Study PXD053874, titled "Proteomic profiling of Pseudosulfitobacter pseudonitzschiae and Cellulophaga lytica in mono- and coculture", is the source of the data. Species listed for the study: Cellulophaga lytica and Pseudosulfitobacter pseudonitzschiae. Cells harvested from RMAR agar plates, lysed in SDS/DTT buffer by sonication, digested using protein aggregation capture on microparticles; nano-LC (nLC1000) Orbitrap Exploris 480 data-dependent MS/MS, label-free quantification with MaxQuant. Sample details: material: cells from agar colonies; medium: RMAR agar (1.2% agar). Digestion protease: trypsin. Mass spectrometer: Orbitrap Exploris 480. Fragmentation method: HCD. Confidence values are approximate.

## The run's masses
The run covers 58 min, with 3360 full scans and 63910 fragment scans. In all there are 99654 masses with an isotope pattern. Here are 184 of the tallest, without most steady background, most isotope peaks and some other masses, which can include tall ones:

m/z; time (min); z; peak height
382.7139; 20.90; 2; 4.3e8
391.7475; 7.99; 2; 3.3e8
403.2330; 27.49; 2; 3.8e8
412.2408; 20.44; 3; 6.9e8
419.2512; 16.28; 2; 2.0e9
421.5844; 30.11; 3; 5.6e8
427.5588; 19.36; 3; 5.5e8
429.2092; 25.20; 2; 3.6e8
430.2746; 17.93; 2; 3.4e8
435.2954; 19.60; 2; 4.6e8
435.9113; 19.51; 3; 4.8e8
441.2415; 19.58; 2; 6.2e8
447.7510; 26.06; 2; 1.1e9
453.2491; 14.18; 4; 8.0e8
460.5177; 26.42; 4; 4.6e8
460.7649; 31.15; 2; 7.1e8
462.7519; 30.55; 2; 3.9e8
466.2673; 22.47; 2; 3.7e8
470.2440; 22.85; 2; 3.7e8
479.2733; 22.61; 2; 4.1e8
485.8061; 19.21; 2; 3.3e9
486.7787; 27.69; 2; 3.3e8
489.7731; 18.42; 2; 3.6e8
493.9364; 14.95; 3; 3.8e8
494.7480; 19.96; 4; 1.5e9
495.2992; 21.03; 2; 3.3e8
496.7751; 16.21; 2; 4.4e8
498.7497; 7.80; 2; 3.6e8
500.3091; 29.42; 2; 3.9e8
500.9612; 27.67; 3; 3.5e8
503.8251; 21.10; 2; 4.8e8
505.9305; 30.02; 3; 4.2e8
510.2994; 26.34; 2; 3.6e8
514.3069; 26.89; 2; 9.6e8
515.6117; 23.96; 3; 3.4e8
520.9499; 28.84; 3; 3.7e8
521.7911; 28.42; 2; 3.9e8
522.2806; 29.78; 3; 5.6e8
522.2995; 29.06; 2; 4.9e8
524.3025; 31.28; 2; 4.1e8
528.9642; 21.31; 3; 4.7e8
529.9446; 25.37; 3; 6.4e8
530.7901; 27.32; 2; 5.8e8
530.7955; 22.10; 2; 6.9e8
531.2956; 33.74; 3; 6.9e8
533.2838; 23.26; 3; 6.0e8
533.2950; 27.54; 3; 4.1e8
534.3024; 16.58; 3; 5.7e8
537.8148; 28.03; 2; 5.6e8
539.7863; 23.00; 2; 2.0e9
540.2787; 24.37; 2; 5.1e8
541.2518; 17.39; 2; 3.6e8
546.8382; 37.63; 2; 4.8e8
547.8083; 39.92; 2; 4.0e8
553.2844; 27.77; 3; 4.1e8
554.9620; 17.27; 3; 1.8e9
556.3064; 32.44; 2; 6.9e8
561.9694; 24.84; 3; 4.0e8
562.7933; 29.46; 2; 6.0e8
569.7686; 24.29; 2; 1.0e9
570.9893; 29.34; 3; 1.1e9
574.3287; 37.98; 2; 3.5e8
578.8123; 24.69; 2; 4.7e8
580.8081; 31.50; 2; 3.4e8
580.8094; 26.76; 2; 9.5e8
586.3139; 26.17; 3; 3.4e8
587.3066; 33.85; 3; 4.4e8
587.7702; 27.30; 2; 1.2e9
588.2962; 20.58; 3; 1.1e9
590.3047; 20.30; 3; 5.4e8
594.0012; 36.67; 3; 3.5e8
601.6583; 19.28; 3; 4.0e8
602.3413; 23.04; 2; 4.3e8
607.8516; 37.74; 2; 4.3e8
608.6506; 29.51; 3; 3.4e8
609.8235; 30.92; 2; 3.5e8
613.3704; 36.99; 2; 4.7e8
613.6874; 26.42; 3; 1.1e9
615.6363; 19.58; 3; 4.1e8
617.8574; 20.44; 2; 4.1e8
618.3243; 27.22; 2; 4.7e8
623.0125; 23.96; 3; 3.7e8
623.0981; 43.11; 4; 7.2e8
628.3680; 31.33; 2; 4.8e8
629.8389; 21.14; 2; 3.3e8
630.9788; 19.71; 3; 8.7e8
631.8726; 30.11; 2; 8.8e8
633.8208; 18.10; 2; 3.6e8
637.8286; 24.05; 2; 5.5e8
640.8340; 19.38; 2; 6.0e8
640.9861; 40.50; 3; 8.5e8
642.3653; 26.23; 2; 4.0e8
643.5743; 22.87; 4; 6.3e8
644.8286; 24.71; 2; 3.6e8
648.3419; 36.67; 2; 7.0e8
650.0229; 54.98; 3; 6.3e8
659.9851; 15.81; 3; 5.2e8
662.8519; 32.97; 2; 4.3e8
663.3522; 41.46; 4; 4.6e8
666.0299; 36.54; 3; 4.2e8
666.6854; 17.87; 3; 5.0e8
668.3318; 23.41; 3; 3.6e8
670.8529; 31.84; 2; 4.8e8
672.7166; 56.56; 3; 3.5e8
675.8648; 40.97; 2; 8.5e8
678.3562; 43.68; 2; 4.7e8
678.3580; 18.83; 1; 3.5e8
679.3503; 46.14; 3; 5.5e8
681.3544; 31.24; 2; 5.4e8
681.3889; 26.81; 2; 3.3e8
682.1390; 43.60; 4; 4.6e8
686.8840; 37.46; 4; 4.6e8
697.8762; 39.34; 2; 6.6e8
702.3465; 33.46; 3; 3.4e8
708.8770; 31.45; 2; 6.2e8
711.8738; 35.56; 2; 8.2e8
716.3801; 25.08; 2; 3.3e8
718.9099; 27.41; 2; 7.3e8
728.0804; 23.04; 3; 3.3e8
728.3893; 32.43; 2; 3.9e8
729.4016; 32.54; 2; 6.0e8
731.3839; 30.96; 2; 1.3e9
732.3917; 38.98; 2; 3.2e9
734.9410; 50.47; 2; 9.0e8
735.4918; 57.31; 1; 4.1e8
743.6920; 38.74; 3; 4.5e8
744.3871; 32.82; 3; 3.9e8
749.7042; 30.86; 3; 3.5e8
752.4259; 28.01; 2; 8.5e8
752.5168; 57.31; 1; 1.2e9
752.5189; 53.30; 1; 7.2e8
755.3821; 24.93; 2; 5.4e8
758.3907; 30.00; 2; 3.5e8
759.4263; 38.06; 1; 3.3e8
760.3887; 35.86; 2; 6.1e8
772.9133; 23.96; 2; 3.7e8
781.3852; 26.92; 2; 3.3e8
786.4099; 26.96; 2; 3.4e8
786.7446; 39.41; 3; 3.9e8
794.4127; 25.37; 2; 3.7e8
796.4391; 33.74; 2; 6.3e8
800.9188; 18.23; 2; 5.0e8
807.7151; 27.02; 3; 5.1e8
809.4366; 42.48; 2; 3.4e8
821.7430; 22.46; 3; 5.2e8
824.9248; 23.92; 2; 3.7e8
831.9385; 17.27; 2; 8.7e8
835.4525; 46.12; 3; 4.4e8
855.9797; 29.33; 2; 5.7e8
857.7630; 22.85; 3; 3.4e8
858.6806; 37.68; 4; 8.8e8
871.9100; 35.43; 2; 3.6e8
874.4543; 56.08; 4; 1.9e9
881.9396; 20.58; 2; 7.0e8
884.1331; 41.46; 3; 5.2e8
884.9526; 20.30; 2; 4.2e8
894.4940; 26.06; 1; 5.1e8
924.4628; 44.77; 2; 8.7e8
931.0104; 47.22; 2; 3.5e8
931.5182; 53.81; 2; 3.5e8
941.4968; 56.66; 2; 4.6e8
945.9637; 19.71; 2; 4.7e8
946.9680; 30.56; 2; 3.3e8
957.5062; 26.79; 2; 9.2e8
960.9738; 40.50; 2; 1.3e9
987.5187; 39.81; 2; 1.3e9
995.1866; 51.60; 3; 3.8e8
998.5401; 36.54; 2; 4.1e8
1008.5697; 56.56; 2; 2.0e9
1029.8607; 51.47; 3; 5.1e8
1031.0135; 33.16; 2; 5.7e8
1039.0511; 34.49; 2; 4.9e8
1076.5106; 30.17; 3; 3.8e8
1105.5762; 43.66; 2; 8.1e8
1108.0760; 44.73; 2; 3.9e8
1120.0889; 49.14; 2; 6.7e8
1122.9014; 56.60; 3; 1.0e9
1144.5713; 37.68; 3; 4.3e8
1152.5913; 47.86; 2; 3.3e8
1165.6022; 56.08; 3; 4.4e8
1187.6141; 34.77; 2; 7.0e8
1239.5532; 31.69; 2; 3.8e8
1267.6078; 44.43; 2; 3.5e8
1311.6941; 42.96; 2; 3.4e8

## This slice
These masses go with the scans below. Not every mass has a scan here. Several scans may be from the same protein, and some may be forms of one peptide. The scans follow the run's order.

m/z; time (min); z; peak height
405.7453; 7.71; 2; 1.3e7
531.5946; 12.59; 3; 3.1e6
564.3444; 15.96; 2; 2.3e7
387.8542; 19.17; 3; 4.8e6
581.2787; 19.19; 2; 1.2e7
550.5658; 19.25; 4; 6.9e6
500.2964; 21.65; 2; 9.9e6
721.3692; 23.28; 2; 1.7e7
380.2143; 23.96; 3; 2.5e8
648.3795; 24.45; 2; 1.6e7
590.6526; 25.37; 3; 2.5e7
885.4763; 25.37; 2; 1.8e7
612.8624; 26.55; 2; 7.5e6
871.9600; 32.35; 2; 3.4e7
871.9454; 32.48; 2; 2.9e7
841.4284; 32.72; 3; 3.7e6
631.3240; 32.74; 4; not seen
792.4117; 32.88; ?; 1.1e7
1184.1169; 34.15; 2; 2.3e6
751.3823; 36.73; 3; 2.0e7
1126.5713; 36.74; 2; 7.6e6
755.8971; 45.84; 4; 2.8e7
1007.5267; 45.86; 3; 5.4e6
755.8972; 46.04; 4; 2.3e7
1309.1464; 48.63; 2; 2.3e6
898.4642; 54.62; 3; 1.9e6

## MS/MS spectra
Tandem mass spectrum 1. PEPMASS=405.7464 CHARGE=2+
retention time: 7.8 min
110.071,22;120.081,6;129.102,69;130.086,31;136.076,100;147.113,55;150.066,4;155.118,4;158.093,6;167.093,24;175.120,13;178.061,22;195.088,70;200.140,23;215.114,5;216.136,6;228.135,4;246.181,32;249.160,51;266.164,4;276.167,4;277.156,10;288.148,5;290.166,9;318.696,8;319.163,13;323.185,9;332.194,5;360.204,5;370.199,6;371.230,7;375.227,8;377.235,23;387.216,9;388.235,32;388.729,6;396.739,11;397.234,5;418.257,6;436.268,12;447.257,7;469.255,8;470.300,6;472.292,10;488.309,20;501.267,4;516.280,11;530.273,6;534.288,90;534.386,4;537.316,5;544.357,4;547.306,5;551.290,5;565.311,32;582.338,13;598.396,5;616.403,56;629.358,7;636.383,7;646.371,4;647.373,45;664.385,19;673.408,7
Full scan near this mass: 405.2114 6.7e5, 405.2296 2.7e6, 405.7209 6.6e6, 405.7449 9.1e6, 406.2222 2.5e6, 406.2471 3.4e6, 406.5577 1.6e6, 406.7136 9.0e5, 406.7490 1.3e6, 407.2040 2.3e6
Marked peaks: imm. H 110.071; y1-H2O 129.102; y1-NH3 130.086; y1 147.113; a2 167.093; b2 195.088; y2 246.181; internal HK 266.164; b3 323.185; internal KIE 371.230; y3 375.227; y6²⁺ 377.235; precursor-H2O²⁺ 396.739; precursor-NH3²⁺ 397.234; b4-H2O 418.257; b4 436.268; y4-H2O 470.300; y4 488.309; a5 537.316; b5 565.311; y5-H2O 598.396; y5 616.403; a6 636.383; b6-H2O 646.371; b6 664.385
Top candidate: GHKIEVK (confidence 99%)

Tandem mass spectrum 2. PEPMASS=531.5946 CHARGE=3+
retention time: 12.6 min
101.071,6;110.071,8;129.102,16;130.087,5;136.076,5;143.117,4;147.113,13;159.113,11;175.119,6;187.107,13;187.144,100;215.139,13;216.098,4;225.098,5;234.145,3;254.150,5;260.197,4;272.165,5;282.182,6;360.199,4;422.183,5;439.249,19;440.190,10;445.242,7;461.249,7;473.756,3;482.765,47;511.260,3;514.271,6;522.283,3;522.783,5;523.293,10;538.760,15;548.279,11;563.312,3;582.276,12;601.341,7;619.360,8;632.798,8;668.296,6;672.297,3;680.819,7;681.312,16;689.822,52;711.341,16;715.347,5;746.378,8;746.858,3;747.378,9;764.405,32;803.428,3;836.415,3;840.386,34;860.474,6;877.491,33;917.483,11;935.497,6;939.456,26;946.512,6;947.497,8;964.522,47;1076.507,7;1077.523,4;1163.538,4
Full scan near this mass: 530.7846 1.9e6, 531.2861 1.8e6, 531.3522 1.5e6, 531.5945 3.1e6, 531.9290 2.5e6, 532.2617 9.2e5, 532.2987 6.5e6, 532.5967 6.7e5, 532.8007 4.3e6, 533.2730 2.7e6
Marked peaks: -
Top candidate: no confident match
Several fragments fit a peptide of similar m/z: VSLYRPSNK [z=2] - y1 147.113; b2 187.107; y4 445.242; y5 601.341; b5 619.360; y6 764.405; y7 877.491; b8 917.483; y8 964.522

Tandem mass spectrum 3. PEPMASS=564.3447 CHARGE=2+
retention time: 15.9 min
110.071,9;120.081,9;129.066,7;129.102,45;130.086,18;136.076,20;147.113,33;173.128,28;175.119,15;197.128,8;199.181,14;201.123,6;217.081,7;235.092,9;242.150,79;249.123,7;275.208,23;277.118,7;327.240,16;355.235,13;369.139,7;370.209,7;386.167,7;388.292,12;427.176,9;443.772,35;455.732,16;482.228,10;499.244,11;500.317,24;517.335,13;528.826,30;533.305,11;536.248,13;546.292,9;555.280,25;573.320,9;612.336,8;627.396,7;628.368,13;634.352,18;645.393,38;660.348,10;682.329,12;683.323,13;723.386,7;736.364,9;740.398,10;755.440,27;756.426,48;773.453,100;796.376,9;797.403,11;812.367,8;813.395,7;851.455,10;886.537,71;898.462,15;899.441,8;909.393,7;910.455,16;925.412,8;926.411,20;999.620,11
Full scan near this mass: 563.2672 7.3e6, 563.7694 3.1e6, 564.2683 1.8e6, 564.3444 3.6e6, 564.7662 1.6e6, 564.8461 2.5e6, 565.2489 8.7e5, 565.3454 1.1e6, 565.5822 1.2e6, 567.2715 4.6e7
Marked peaks: b2 129.066; y1-H2O 129.102; y1-NH3 130.086; y1 147.113; b3 242.150; y2 275.208; a4 327.240; b4 355.235; internal IQQ 370.209; internal QQE 386.167; y3 388.292; y7²⁺ 443.772; y8²⁺ 500.317; y4 517.335; y9²⁺ 528.826; y5-NH3 628.368; y5 645.393; b7 740.398; y6-H2O 755.440; y6-NH3 756.426; y6 773.453; y7 886.537; y8 999.620
Top candidate: AGLIQQEIKK (confidence 99%)

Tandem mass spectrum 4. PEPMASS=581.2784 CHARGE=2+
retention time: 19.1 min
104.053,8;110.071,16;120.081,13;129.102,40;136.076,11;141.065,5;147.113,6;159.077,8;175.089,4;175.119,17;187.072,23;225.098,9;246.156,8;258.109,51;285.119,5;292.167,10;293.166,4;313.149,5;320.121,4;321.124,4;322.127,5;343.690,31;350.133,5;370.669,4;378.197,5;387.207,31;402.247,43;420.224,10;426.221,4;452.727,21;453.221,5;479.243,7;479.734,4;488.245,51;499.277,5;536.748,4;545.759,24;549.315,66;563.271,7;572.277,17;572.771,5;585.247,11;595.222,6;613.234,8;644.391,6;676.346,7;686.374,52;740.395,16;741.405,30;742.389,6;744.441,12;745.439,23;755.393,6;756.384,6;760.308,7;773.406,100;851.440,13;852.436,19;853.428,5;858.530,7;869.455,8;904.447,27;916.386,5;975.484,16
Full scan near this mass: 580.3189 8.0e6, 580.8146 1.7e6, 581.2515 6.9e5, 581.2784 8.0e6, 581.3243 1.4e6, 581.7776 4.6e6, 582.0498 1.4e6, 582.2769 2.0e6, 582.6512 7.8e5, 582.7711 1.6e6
Marked peaks: imm. M 104.053; imm. H 110.071; imm. F 120.081; a2 159.077; y1 175.119; b2 187.072; internal SH 225.098; y2 246.156; b3 258.109; y6²⁺ 343.690; y7-H2O²⁺ 378.197; y7²⁺ 387.207; y4 402.247; y8²⁺ 452.727; y9-H2O²⁺ 479.243; y9-NH3²⁺ 479.734; y9²⁺ 488.245; y10-H2O²⁺ 536.748; y10²⁺ 545.759; y5 549.315; precursor-H2O²⁺ 572.277; a6 585.247; b6 613.234; y6 686.374; y7-H2O 755.393; y7-NH3 756.384; b7 760.308; y7 773.406; y8 904.447; y9 975.484
Top candidate: ADAMSHFGVAR (confidence 99%)

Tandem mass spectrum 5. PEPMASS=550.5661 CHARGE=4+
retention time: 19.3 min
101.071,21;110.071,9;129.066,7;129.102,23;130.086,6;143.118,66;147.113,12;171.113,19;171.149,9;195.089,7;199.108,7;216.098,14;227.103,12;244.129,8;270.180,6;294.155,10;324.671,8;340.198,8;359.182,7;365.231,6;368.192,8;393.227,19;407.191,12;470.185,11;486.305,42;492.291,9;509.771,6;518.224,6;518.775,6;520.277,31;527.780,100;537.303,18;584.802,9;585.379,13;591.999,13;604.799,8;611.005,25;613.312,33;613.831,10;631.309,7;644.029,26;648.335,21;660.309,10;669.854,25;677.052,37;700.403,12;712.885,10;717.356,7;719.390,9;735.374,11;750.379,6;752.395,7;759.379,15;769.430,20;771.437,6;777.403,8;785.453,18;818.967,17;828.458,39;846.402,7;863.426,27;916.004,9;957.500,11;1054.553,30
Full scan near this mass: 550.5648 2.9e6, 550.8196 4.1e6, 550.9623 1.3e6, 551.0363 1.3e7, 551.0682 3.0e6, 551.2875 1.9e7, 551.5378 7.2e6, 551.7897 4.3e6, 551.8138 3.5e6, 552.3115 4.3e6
Marked peaks: imm. H 110.071; y1-H2O 129.102; y1-NH3 130.086; a2 143.118; y1 147.113; b2 171.113; b3 270.180; internal VGH 294.155; internal VKH 365.231; y7²⁺ 393.227; y15³⁺ 591.999; y16³⁺ 611.005; y17³⁺ 644.029; y18³⁺ 677.052; y12²⁺ 712.885; y13²⁺ 769.430; y7 785.453; y14²⁺ 818.967; y16²⁺ 916.004
Top candidate: GIVVGHVLTC[+71.0371]VKHPNADKLK (confidence 90%)
Another precursor seems to contribute: KDYLQSQIGNPEGADVPNKK [z=4] - b2 244.129; b3 407.191; y4 486.305; b4 520.277; b5 648.335; y6 700.403; y7 771.437; y8 828.458; b7 863.426; y9 957.500; y10 1054.553

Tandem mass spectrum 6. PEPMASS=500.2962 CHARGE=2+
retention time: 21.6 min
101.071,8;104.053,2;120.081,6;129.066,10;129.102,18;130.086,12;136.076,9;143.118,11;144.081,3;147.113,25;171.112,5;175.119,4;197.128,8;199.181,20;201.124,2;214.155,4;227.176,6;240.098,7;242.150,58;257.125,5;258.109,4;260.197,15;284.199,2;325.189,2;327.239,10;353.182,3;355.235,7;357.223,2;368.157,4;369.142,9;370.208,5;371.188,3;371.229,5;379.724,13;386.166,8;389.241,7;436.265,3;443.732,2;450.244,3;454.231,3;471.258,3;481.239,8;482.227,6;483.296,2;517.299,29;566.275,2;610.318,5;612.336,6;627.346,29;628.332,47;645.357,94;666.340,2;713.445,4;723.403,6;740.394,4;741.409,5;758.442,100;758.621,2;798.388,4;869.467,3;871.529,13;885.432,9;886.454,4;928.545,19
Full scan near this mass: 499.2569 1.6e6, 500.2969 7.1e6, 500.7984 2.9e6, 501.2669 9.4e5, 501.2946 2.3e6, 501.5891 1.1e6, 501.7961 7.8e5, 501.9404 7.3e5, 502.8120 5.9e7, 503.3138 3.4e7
Against scan 3, this peptide measures about 128.10 Da lighter. Shared peaks include that scan's b2, b3, b4, b7 and y1. Moved by the same mass: scan 3's y3 to 260.197 (y2 here), y4 to 389.241 (y3 here), y5 to 517.299 (y4 here), y6 to 645.357 (y5 here), y7 to 758.442 (y6 here).
Marked peaks: a2 101.071; b2 129.066; y1-H2O 129.102; y1-NH3 130.086; internal GL-CO 143.118; y1 147.113; internal GL 171.112; internal LI-CO 199.181; a3 214.155; internal LI 227.176; internal QE-H2O 240.098; b3 242.150; internal QQ 257.125; internal QE 258.109; y2 260.197; internal GLI 284.199; a4 327.239; b4 355.235; internal QQE-H2O 368.157; internal IQQ 370.208; y3-H2O 371.229; y6²⁺ 379.724; internal QQE 386.166; y3 389.241; y7²⁺ 436.265; b5 483.296; y4 517.299; y5-H2O 627.346; y5-NH3 628.332; y5 645.357; b7 740.394; y6-NH3 741.409; y6 758.442; y7 871.529; y8 928.545
Top candidate: AGLIQQEIK (confidence 99%)

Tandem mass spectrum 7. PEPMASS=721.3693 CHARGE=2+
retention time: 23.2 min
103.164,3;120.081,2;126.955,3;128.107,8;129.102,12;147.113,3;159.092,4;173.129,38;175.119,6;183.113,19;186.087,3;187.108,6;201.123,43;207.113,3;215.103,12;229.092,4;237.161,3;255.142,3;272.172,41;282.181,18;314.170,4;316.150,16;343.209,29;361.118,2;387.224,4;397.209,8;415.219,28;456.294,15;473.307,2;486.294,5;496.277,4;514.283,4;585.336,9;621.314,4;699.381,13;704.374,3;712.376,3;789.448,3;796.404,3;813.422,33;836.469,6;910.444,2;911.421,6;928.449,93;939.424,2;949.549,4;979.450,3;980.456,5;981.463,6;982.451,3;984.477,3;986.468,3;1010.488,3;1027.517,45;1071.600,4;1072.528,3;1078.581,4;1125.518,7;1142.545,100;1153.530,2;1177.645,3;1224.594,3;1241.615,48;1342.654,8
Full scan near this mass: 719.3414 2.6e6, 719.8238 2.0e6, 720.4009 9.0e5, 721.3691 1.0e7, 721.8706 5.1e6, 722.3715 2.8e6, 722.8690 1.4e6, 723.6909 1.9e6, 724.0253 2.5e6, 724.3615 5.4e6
Marked peaks: a2 173.129; y1 175.119; b2-H2O 183.113; internal VD-CO 187.108; b2 201.123; internal VD 215.103; internal NN 229.092; y2-NH3 255.142; y2 272.172; b3-H2O 282.181; internal VDV 314.170; internal TVD 316.150; y3 343.209; a4 387.224; b4-H2O 397.209; b4 415.219; y4 456.294; a5 486.294; b5-H2O 496.277; b5 514.283; y5 585.336; y11²⁺ 621.314; y6 699.381; y7 813.422; y8-H2O 910.444; y8-NH3 911.421; y8 928.449; y9-NH3 1010.488; y9 1027.517; y10-NH3 1125.518; y10 1142.545; b11-NH3 1153.530; y11-NH3 1224.594; y11 1241.615; y12 1342.654
Top candidate: VTVDVDNNELAPR (confidence 99%)

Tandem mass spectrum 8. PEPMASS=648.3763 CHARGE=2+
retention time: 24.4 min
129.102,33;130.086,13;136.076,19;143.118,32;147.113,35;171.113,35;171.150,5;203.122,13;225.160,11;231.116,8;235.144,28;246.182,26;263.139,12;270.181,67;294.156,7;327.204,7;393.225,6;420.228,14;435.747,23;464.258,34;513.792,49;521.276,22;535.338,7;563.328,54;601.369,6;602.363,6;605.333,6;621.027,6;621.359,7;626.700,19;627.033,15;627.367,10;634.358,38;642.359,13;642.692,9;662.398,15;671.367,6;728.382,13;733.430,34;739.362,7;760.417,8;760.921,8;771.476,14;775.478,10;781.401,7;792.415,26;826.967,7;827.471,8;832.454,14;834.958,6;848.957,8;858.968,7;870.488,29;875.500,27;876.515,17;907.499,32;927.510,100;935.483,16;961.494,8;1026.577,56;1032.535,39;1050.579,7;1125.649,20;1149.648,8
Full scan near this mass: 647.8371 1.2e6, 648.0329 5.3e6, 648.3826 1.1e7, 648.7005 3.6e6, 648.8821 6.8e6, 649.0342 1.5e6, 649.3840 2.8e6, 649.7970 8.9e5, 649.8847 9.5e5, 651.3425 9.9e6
Relative to scan 5, the neutral mass is about 903.50 Da lighter. The peaks in common include scan 5's b2, b3 and y1. Moved by the same mass, divided by the ion's charge: scan 5's y16²⁺ to 464.258 (y8²⁺ here).
Marked peaks: y1-H2O 129.102; y1-NH3 130.086; a2 143.118; y1 147.113; b2 171.113; y2 246.182; b3 270.181; internal VGH 294.156; internal VVGH 393.225; y3 420.228; y7²⁺ 435.747; y8²⁺ 464.258; y9²⁺ 513.792; y4 521.276; a6 535.338; b6 563.328; y5 634.358; b7 662.398; y6 733.430; b8 775.478; y7 870.488; y8 927.510; y9 1026.577; b10 1050.579; y10 1125.649; b11 1149.648
Top candidate: GIVVGHVLTC[+71.0371]VK (confidence 90%)
Another precursor seems to contribute: YVAETEINLSR [z=2] - b2 263.139; y5 602.363; y7 832.454; y8 961.494; y9 1032.535

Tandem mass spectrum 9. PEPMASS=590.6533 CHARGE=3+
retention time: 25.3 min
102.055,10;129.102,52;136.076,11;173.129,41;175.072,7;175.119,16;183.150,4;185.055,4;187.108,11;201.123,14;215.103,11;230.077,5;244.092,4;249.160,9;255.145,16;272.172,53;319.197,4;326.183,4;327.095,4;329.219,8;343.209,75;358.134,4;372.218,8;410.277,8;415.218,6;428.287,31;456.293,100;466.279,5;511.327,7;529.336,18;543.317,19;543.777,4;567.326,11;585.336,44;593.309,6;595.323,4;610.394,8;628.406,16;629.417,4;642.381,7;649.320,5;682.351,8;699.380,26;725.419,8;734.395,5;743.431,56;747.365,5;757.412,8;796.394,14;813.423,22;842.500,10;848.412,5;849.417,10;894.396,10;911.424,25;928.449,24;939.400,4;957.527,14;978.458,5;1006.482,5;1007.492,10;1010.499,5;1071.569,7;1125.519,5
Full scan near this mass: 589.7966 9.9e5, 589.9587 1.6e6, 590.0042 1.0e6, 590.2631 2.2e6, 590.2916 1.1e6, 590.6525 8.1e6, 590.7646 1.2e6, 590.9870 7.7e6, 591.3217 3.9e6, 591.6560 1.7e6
Relative to scan 7, this peptide measures about 328.21 Da heavier. The peaks in common include scan 7's y1, y2, y3, y4, y5, y6, y7 and y8. Shifted by that mass: scan 7's b2 to 529.336 (b5 here), b4 to 743.431 (b7 here), b5 to 842.500 (b8 here).
Marked peaks: imm. E 102.055; a2 173.129; y1 175.119; internal VD-CO 187.108; b2 201.123; internal VD 215.103; internal DN 230.077; internal NE 244.092; y2-NH3 255.145; y2 272.172; y3-NH3 326.183; b3 329.219; y3 343.209; internal NNE 358.134; b7²⁺ 372.218; b4-H2O 410.277; internal VTVD 415.218; b4 428.287; y4 456.293; b5-H2O 511.327; b5 529.336; y5-H2O 567.326; y5 585.336; b11²⁺ 593.309; b6-H2O 610.394; b6 628.406; b12-NH3²⁺ 649.320; y6-NH3 682.351; y6 699.380; b7-H2O 725.419; b7 743.431; y7-NH3 796.394; y7 813.423; b8 842.500; y8-NH3 911.424; y8 928.449; b9 957.527; y9-NH3 1010.499; b10 1071.569; y10-NH3 1125.519
Top candidate: SLKVTVDVDNNELAPR (confidence 99%)

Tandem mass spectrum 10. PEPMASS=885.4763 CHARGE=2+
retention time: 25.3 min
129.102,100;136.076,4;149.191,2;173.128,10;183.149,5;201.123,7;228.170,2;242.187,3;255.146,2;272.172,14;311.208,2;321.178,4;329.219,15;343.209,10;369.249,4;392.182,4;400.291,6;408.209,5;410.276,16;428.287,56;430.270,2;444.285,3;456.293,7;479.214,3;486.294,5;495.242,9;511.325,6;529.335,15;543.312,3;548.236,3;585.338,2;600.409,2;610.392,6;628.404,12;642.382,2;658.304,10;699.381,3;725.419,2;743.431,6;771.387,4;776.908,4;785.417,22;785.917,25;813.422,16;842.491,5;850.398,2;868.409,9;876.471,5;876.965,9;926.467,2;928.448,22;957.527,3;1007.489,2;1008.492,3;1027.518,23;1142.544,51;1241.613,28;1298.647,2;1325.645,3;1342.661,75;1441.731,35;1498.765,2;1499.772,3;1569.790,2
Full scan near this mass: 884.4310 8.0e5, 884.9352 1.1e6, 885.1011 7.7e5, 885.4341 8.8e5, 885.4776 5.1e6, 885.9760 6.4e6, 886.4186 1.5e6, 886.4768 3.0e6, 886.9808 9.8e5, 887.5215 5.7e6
Same neutral mass as scan 9, at another charge and at about the same time. The peaks in common include that scan's b9, y2, y3, y4, y5, y6, y7 and y8.
Marked peaks: a2 173.128; b2 201.123; internal KV 228.170; internal LK 242.187; y2-NH3 255.146; y2 272.172; b3-H2O 311.208; b3 329.219; y3 343.209; a4 400.291; b4-H2O 410.276; b4 428.287; y4 456.293; b5-H2O 511.325; b5 529.335; y5 585.338; a6 600.409; b6-H2O 610.392; b6 628.404; y6 699.381; b7-H2O 725.419; b7 743.431; y14-NH3²⁺ 776.908; y14²⁺ 785.417; y14²⁺ 13C 785.917; y7 813.422; b8 842.491; precursor-H2O²⁺ 876.471; precursor-NH3²⁺ 876.965; y8 928.448; b9 957.527; y9 1027.518; y10 1142.544; y11 1241.613; y12-NH3 1325.645; y12 1342.661; y13 1441.731; b14 1498.765; b14 13C 1499.772
Top candidate: SLKVTVDVDNNELAPR (confidence 99%)

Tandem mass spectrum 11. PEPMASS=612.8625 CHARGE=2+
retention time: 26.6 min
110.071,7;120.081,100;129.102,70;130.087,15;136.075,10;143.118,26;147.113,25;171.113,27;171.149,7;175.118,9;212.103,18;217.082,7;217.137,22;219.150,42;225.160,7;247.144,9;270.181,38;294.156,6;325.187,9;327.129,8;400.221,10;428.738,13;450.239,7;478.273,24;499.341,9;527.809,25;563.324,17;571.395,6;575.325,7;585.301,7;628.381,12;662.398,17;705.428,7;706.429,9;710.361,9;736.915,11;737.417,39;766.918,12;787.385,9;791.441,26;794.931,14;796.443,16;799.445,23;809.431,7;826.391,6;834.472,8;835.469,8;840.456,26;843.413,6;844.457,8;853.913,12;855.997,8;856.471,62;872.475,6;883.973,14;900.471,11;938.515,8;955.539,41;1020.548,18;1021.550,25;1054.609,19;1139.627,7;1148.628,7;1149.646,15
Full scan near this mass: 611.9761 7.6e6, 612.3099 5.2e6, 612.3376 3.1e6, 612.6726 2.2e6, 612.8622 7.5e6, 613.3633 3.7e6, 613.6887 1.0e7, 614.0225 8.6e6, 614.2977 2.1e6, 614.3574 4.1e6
Relative to scan 8, the neutral mass is about 71.03 Da lighter. Recurring here: that scan's b2, b3, b6, b7 and y1. Moved by the same mass, divided by the ion's charge: scan 8's y4 to 450.239, y7 to 799.445, y8 to 856.471, y8²⁺ to 428.738, y9 to 955.539.
Marked peaks: imm. H 110.071; y1-H2O 129.102; y1-NH3 130.087; a2 143.118; y1 147.113; b2 171.113; b3 270.181; internal VGH 294.156; y8²⁺ 428.738; y4 450.239; y9²⁺ 478.273; y10²⁺ 527.809; b6 563.324; b7 662.398; y7 799.445; y8 856.471; y9-NH3 938.515; y9 955.539; y10 1054.609
Top candidate: GIVVGHVLTCVK (confidence 90%)

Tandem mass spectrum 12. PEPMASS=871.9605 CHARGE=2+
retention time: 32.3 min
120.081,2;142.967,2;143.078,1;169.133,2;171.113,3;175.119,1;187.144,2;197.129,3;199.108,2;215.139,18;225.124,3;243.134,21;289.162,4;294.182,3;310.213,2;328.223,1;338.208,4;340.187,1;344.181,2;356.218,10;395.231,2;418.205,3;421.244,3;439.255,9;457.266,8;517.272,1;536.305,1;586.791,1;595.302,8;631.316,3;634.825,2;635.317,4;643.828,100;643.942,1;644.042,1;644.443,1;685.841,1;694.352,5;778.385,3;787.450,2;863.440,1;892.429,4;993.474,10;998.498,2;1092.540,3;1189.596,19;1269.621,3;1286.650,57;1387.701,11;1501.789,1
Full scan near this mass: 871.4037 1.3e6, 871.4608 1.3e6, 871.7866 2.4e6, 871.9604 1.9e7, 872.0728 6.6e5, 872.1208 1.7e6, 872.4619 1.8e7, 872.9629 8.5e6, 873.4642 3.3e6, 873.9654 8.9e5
Marked peaks: imm. F 120.081; internal PV-CO 169.133; internal TP-CO 171.113; y1 175.119; internal PV 197.129; internal TP 199.108; a2 215.139; b2-H2O 225.124; b2 243.134; y2 289.162; internal PPV 294.182; a3 328.223; b3-H2O 338.208; b3 356.218; internal TPPV 395.231; y3 418.205; b4-H2O 439.255; b4 457.266; y4 517.272; b5-H2O 536.305; y10-NH3²⁺ 586.791; y10²⁺ 595.302; y5 631.316; y11-H2O²⁺ 634.825; y11-NH3²⁺ 635.317; y11²⁺ 643.828; y12-NH3²⁺ 685.841; y12²⁺ 694.352; y6 778.385; precursor-NH3²⁺ 863.440; y7 892.429; y8 993.474; y9 1092.540; y10 1189.596; y11-NH3 1269.621; y11 1286.650; y12 1387.701
Top candidate: ELITPPVTNFNVENR (confidence 99%)

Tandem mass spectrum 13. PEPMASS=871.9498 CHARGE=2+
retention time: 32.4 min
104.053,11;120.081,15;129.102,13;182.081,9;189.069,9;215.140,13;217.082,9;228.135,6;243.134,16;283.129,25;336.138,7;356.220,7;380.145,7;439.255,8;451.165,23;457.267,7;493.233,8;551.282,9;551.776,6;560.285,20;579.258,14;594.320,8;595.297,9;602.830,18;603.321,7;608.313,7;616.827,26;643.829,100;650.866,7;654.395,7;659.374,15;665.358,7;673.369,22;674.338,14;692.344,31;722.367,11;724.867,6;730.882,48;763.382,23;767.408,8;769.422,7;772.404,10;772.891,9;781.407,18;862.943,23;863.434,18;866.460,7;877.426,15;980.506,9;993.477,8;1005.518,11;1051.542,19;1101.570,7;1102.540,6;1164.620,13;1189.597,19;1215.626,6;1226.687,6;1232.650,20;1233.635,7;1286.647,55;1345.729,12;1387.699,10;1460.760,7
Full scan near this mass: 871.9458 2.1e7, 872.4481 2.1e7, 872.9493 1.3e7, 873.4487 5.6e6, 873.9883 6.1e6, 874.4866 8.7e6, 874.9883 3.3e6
Same precursor as scan 12 and at about the same time. The peaks in common include that scan's b3, b4, y8, y10, y10²⁺, y11, y11²⁺ and y12.
Marked peaks: imm. F 120.081; a2 215.140; b2 243.134; b3 356.220; b4-H2O 439.255; b4 457.267; y10²⁺ 595.297; y11²⁺ 643.829; y8 993.477; y10 1189.597; y11 1286.647; y12 1387.699
Top candidate: ELITPPVTNFNVENR (confidence 55%)

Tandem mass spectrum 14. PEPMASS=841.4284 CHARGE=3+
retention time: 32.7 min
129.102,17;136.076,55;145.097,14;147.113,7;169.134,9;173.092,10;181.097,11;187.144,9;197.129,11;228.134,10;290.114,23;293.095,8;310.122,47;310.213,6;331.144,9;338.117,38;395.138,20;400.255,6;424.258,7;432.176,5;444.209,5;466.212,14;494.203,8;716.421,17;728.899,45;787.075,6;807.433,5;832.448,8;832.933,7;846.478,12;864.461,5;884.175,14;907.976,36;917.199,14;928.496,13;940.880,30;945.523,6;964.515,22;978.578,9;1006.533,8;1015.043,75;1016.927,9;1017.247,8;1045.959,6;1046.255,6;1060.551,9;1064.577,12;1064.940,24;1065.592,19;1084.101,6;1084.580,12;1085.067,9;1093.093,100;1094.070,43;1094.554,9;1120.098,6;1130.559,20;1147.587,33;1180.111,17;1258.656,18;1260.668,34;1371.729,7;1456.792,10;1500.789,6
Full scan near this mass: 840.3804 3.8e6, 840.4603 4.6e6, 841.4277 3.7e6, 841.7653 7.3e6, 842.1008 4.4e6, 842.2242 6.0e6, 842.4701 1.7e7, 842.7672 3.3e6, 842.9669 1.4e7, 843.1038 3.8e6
Marked peaks: imm. Y 136.076; internal NL 228.134; a2 310.122; internal C[+71.0371]GV 331.144; b2 338.117; b3 395.138; internal SNLE 444.209; a4 466.212; b4 494.203; y5 716.421; y20³⁺ 787.075; y13²⁺ 807.433; y14²⁺ 864.461; y15²⁺ 907.976; y7 928.496; y16²⁺ 964.515; y17-NH3²⁺ 1006.533; y17²⁺ 1015.043; y18²⁺ 1064.577; y19-NH3²⁺ 1084.580; y19²⁺ 1093.093; y9 1130.559; y20²⁺ 1180.111; y10 1258.656; y11 1371.729; y12 1500.789
Top candidate: YC[+71.0371]GVTISNLEIKDSPDWLKNR (confidence 90%)

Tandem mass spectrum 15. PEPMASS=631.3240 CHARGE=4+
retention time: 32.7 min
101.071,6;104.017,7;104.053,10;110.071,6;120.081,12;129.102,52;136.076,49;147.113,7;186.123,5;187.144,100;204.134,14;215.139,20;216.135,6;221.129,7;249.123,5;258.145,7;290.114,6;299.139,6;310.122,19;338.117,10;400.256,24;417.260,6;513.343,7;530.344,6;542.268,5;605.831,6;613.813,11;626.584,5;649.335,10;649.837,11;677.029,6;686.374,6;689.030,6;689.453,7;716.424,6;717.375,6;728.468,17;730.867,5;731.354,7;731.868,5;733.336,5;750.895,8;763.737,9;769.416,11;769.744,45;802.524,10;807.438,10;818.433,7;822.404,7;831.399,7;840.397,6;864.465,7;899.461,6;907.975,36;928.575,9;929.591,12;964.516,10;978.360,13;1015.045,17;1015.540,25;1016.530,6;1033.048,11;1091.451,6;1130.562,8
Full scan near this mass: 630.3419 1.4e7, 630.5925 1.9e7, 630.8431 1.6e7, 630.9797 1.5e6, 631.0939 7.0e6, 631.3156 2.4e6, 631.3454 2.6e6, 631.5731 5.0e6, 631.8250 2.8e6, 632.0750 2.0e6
The same neutral mass as scan 14, in a different charge state and at about the same time. Recurring here: that scan's b2, y5, y9, y13²⁺, y14²⁺, y15²⁺, y16²⁺ and y17²⁺.
Marked peaks: imm. Y 136.076; internal GVT 258.145; a2 310.122; b2 338.117; y3 417.260; y4 530.344; y17³⁺ 677.029; y11²⁺ 686.374; y5 716.424; y12²⁺ 750.895; y13²⁺ 807.438; y14²⁺ 864.465; y15-NH3²⁺ 899.461; y15²⁺ 907.975; y16²⁺ 964.516; y17²⁺ 1015.045; y8 1015.540; y9 1130.562
Top candidate: YC[+71.0371]GVTISNLEIKDSPDWLKNR (confidence 90%)

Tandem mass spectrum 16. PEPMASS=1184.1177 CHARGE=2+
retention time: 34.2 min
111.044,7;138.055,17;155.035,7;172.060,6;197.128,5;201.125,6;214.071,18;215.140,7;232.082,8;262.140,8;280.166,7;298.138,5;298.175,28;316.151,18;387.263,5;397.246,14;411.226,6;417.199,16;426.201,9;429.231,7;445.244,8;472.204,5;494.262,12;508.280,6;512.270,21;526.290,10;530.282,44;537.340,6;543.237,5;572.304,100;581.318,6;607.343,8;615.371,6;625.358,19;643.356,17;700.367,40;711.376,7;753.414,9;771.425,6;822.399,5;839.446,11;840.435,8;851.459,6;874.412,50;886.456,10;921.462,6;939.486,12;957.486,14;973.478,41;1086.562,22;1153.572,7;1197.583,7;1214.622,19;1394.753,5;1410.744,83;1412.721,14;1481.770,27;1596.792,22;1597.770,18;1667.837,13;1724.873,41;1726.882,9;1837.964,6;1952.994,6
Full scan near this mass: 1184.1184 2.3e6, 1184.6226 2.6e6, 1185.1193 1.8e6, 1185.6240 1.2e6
Marked peaks: b2-H2O 197.128; internal TV 201.125; b2 215.140; y2 262.140; internal TVD-H2O 298.138; b3-H2O 298.175; internal TVD 316.151; b4-H2O 397.246; internal TTVD 417.199; internal PNVD 426.201; b5-H2O 512.270; b5 530.282; internal PVQIV 537.340; y5 572.304; a6 615.371; b6-H2O 625.358; b6 643.356; y7 700.367; b8-H2O 753.414; b8 771.425; y8 874.412; b9 886.456; b10-H2O 939.486; b10 957.486; y9 973.478; y10 1086.562; y11-NH3 1197.583; y11 1214.622; b14 1394.753; y13 1410.744; y14 1481.770; y15 1596.792; b16 1667.837; b17 1724.873; y18 1837.964; y19 1952.994
Top candidate: LTTVDIGADAPVQIVC[+71.0371]GAPNVDK (confidence 90%)

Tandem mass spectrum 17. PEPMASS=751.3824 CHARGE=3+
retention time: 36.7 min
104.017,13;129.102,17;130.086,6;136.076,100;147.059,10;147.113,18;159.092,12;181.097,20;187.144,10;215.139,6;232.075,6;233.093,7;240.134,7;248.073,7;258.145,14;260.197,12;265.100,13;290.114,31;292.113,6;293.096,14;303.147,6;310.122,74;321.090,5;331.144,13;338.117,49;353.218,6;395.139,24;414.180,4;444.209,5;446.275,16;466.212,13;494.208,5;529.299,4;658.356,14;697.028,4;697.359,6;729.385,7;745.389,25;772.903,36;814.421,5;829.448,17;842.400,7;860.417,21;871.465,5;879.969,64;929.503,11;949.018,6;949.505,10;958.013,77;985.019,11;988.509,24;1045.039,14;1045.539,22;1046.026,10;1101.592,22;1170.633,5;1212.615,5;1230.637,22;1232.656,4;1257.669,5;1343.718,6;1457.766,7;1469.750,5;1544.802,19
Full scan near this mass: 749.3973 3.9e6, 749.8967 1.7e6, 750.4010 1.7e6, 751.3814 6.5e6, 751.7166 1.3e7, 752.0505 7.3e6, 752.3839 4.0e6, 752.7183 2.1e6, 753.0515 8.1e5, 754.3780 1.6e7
Compared with scan 14, this peptide measures about 270.14 Da lighter. Recurring here: that scan's b2, b3 and b4. Moved by the same mass: scan 14's y5 to 446.275 (y3 here), y7 to 658.356 (y5 here), y9 to 860.417 (y7 here), y10 to 988.509 (y8 here), y11 to 1101.592 (y9 here).
Marked peaks: y1-H2O 129.102; y1-NH3 130.086; imm. Y 136.076; y1 147.113; imm. W 159.092; internal TI-CO 187.144; internal TI 215.139; internal C[+71.0371]G 232.075; internal GVT-H2O 240.134; internal GVT 258.145; y2 260.197; a2 310.122; internal C[+71.0371]GV 331.144; b2 338.117; b3 395.139; internal SNLE 444.209; y3 446.275; a4 466.212; b4 494.208; y5 658.356; y18³⁺ 697.028; y18³⁺ 13C 697.359; y12²⁺ 729.385; y6 745.389; y13²⁺ 772.903; y14²⁺ 829.448; y7-H2O 842.400; y7 860.417; y15²⁺ 879.969; y16²⁺ 929.503; y17-NH3²⁺ 949.505; y17²⁺ 958.013; y8 988.509; y18²⁺ 1045.039; y18²⁺ 13C 1045.539; y9 1101.592; y10 1230.637; y11 1343.718; y12 1457.766; y13 1544.802
Top candidate: YC[+71.0371]GVTISNLEIKDSPDWLK (confidence 90%)

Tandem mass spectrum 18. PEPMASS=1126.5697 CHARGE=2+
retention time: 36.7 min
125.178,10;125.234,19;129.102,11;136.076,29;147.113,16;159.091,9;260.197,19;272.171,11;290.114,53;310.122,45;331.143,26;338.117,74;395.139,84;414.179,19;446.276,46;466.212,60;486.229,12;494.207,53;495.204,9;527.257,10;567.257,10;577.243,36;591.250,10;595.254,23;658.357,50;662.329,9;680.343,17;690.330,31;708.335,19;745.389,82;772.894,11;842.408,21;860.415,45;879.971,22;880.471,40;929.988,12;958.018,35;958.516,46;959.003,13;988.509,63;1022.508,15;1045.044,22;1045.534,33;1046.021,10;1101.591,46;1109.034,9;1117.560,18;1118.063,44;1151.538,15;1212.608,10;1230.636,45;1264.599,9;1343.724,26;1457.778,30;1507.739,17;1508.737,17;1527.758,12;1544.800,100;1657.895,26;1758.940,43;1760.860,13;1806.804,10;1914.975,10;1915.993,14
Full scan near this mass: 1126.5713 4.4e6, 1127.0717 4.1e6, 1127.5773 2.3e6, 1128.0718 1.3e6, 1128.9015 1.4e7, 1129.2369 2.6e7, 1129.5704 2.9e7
The same neutral mass as scan 17, at another charge and at about the same time. Recurring here: that scan's y10, y11, y12, y13, y13²⁺, y15²⁺, y17²⁺ and y18²⁺.
Marked peaks: y1-H2O 129.102; imm. Y 136.076; y1 147.113; imm. W 159.091; y2 260.197; a2 310.122; internal C[+71.0371]GV 331.143; b2 338.117; b3 395.139; y3 446.276; a4 466.212; b4 494.207; a5 567.257; b5-H2O 577.243; b5 595.254; y5 658.357; a6 680.343; b6-H2O 690.330; b6 708.335; y6 745.389; y13²⁺ 772.894; y7-H2O 842.408; y7 860.415; y15²⁺ 879.971; y15²⁺ 13C 880.471; y17²⁺ 958.018; y17²⁺ 13C 958.516; y8 988.509; b9 1022.508; y18²⁺ 1045.044; y9 1101.591; precursor-H2O²⁺ 1117.560; precursor-NH3²⁺ 1118.063; b10 1151.538; y10 1230.636; y11 1343.724; y12 1457.778; b13 1507.739; b13 13C 1508.737; y13-NH3 1527.758; y13 1544.800; y14 1657.895; y15 1758.940
Top candidate: YC[+71.0371]GVTISNLEIKDSPDWLK (confidence 90%)

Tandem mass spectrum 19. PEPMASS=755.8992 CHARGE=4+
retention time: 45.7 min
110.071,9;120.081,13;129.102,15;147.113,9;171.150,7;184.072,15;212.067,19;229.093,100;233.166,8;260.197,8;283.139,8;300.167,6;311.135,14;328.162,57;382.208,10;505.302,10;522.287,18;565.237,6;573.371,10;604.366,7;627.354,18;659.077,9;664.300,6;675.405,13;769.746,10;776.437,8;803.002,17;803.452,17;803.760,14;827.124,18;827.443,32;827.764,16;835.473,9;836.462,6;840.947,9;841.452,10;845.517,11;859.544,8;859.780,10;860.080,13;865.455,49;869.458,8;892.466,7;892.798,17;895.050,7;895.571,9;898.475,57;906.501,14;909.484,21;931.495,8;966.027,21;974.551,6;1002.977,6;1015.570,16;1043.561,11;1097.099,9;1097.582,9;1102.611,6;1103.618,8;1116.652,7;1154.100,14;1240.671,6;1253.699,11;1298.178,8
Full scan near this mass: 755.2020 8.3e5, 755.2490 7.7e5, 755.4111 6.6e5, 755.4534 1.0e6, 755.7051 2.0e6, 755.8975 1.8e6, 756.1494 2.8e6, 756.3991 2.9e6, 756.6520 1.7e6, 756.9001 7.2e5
Marked peaks: imm. H 110.071; imm. F 120.081; y1-H2O 129.102; y1 147.113; b2-NH3 212.067; b2 229.093; y2 260.197; internal GQP 283.139; a3 300.167; b3-NH3 311.135; b3 328.162; y9²⁺ 522.287; y5 573.371; y11²⁺ 627.354; y20³⁺ 769.746; y14²⁺ 776.437; y7 835.473; y15²⁺ 840.947; y15²⁺ 13C 841.452; y23³⁺ 865.455; y24³⁺ 898.475; y8 906.501; y16²⁺ 909.484; y25³⁺ 931.495; y17²⁺ 966.027; y18²⁺ 1015.570; y9 1043.561; y19²⁺ 1097.099; y11 1253.699
Top candidate: NNVVDATNYVLHELGQPLHAFDANKIK (confidence 99%)

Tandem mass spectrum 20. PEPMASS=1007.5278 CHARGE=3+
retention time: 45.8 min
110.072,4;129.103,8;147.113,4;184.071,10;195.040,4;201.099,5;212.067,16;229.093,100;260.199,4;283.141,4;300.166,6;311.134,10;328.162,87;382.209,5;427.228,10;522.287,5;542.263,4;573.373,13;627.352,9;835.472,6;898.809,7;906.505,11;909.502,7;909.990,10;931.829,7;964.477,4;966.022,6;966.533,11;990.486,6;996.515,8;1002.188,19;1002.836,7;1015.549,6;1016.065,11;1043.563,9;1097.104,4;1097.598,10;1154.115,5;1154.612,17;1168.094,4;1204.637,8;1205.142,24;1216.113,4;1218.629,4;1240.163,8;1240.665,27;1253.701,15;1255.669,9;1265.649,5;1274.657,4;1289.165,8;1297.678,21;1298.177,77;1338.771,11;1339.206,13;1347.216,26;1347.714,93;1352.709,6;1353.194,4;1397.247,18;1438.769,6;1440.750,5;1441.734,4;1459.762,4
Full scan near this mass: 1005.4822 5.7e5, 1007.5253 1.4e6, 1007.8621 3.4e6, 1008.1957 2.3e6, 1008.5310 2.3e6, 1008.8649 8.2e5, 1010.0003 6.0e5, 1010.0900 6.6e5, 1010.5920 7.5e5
The same neutral mass as scan 19, in a different charge state and at about the same time. Recurring here: that scan's y9, y9²⁺, y11, y11²⁺, y16²⁺, y17²⁺, y18²⁺ and y19²⁺.
Marked peaks: imm. H 110.072; y1-H2O 129.103; y1 147.113; a2 201.099; b2-NH3 212.067; b2 229.093; y2 260.199; internal GQP 283.141; a3 300.166; b3-NH3 311.134; b3 328.162; b4 427.228; y9²⁺ 522.287; b5 542.263; y5 573.373; y11²⁺ 627.352; y7 835.472; y8 906.505; y16²⁺ 909.502; y17²⁺ 966.022; y18²⁺ 1015.549; y9 1043.563; y19²⁺ 1097.104; y19²⁺ 13C 1097.598; y20²⁺ 1154.115; y21²⁺ 1204.637; y22²⁺ 1240.163; y11 1253.701; y23-NH3²⁺ 1289.165; y23²⁺ 1297.678; y24²⁺ 1347.216; y13 1438.769
Top candidate: NNVVDATNYVLHELGQPLHAFDANKIK (confidence 99%)

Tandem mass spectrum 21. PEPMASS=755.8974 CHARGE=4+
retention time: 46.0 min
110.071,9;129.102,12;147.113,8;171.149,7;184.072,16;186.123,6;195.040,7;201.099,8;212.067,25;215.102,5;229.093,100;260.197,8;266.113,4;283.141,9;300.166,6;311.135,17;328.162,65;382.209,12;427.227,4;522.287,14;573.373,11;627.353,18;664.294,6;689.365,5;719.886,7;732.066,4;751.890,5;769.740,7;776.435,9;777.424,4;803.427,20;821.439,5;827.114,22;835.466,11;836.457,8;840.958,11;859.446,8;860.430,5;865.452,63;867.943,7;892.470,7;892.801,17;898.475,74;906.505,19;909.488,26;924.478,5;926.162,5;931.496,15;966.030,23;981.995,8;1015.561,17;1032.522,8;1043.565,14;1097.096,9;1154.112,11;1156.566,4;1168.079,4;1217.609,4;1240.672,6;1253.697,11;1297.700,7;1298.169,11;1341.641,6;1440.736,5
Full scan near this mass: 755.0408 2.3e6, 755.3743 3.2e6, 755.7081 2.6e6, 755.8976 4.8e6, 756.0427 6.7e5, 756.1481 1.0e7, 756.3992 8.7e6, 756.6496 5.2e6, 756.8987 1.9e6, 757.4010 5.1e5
Same neutral mass as scan 20, at another charge and at about the same time. Shared peaks include scan 20's y9²⁺, y11, y11²⁺, y16²⁺, y17²⁺, y18²⁺, y19²⁺ and y20²⁺.
Marked peaks: imm. H 110.071; y1-H2O 129.102; y1 147.113; a2 201.099; b2-NH3 212.067; internal VD 215.102; b2 229.093; y2 260.197; internal GQP 283.141; a3 300.166; b3-NH3 311.135; b3 328.162; b4 427.227; y9²⁺ 522.287; y5 573.373; y11²⁺ 627.353; y20³⁺ 769.740; y14²⁺ 776.435; y21³⁺ 803.427; y22³⁺ 827.114; y7 835.466; y15²⁺ 840.958; y23³⁺ 865.452; y24³⁺ 898.475; y8 906.505; y16²⁺ 909.488; y25³⁺ 931.496; y17²⁺ 966.030; y18²⁺ 1015.561; y9 1043.565; y19²⁺ 1097.096; y20²⁺ 1154.112; y11 1253.697
Top candidate: NNVVDATNYVLHELGQPLHAFDANKIK (confidence 99%)

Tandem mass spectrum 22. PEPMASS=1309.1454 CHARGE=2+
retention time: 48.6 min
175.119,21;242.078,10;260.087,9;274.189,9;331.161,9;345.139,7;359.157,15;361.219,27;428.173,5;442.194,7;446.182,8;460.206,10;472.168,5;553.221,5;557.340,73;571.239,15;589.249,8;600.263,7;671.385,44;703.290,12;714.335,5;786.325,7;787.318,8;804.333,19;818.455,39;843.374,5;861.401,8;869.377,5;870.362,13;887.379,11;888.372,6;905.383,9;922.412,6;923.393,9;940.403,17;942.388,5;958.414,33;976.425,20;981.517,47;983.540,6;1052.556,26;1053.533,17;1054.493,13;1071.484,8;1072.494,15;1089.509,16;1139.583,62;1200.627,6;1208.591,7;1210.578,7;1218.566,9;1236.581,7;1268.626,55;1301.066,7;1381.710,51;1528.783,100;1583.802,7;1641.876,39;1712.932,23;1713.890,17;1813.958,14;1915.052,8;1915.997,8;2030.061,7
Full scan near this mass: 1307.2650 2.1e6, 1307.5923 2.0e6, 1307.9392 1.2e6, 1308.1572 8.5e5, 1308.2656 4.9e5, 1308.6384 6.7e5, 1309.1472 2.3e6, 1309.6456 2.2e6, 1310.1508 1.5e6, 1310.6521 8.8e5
Marked peaks: y1 175.119; b3-H2O 242.078; b3 260.087; y2 274.189; a4 331.161; internal TEN 345.139; b4 359.157; y3 361.219; b5-H2O 442.194; b5 460.206; y5 557.340; b6-H2O 571.239; b6 589.249; y6 671.385; b7 703.290; b8-H2O 786.325; b8-NH3 787.318; b8 804.333; y7 818.455; b9-H2O 887.379; b9-NH3 888.372; b9 905.383; b10-H2O 958.414; b10 976.425; y8 981.517; y9 1052.556; b11-H2O 1071.484; b11-NH3 1072.494; b11 1089.509; y10 1139.583; b12-H2O 1218.566; b12 1236.581; y11 1268.626; y12 1381.710; y13 1528.783; y14 1641.876; y15 1712.932; y16 1813.958
Top candidate: DSGVTENTTAIFLESAYFNPVSVR (confidence 99%)

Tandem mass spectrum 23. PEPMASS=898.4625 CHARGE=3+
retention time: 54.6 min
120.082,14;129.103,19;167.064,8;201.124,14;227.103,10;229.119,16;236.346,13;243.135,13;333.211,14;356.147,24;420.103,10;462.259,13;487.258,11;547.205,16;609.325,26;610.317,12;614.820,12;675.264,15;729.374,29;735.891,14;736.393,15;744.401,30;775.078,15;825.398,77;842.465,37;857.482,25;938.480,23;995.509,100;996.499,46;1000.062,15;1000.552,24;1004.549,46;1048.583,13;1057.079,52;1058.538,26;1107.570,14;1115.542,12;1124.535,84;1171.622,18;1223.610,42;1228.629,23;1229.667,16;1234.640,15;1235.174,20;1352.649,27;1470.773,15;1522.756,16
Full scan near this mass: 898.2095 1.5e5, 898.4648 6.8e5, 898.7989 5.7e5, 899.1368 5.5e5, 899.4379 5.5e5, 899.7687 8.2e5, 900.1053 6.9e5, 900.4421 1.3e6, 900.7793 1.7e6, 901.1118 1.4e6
Marked peaks: imm. F 120.082; y1-H2O 129.103; internal IS 201.124; internal DL 229.119; internal EL 243.135; y3 333.211; y4 462.259; b5 487.258; y5 609.325; b12²⁺ 614.820; b7 729.374; b14²⁺ 735.891; b14²⁺ 13C 736.393; y7 825.398; b8 842.465; y8 938.480; y9 995.509; b10 1058.538; b21-H2O²⁺ 1107.570; y10 1124.535; b11 1171.622; y11 1223.610; b12 1228.629; y12 1352.649; b14 1470.773; y14 1522.756
Top candidate: ADKTAELLTDLGLEVEGISEFESVK (confidence 99%)

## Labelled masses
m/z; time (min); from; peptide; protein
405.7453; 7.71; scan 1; GHKIEVK; pheT
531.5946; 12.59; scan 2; unlabelled; -
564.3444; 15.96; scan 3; AGLIQQEIKK; pheT
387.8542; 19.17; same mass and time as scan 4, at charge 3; ADAMSHFGVAR; pheT
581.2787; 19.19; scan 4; ADAMSHFGVAR; pheT
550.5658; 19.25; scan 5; GIVVGHVLTC[+71.0371]VKHPNADKLK; pheT
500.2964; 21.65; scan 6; AGLIQQEIK; pheT
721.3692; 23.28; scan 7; VTVDVDNNELAPR; pheT
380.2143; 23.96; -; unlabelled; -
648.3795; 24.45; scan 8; GIVVGHVLTC[+71.0371]VK; pheT
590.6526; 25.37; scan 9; SLKVTVDVDNNELAPR; pheT
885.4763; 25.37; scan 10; SLKVTVDVDNNELAPR; pheT
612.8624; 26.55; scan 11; GIVVGHVLTCVK; pheT
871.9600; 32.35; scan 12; ELITPPVTNFNVENR; pheT
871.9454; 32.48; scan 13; ELITPPVTNFNVENR (uncertain); pheT, if the peptide is right
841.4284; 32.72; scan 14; YC[+71.0371]GVTISNLEIKDSPDWLKNR; pheT
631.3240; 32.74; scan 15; YC[+71.0371]GVTISNLEIKDSPDWLKNR; pheT
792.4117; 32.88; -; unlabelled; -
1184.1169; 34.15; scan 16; LTTVDIGADAPVQIVC[+71.0371]GAPNVDK; pheT
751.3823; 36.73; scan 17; YC[+71.0371]GVTISNLEIKDSPDWLK; pheT
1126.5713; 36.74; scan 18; YC[+71.0371]GVTISNLEIKDSPDWLK; pheT
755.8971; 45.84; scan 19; NNVVDATNYVLHELGQPLHAFDANKIK; pheT
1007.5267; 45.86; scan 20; NNVVDATNYVLHELGQPLHAFDANKIK; pheT
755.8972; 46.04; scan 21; NNVVDATNYVLHELGQPLHAFDANKIK; pheT
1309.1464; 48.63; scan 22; DSGVTENTTAIFLESAYFNPVSVR; pheT
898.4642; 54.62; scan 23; ADKTAELLTDLGLEVEGISEFESVK; pheT

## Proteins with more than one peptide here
- Scans 1, 3, 4, 5, 6, 7, 8, 9, 10, 11, 12, 14, 15, 16, 17, 18, 19, 20, 21, 22 and 23: 15 peptides of Phenylalanine--tRNA ligase beta subunit (pheT, F0R9Z1). These scans cover residues 18-42, 47-89, 175-185, 189-250, 260-293 and 335-358 of its 808 residues. Scan 13 may belong here too.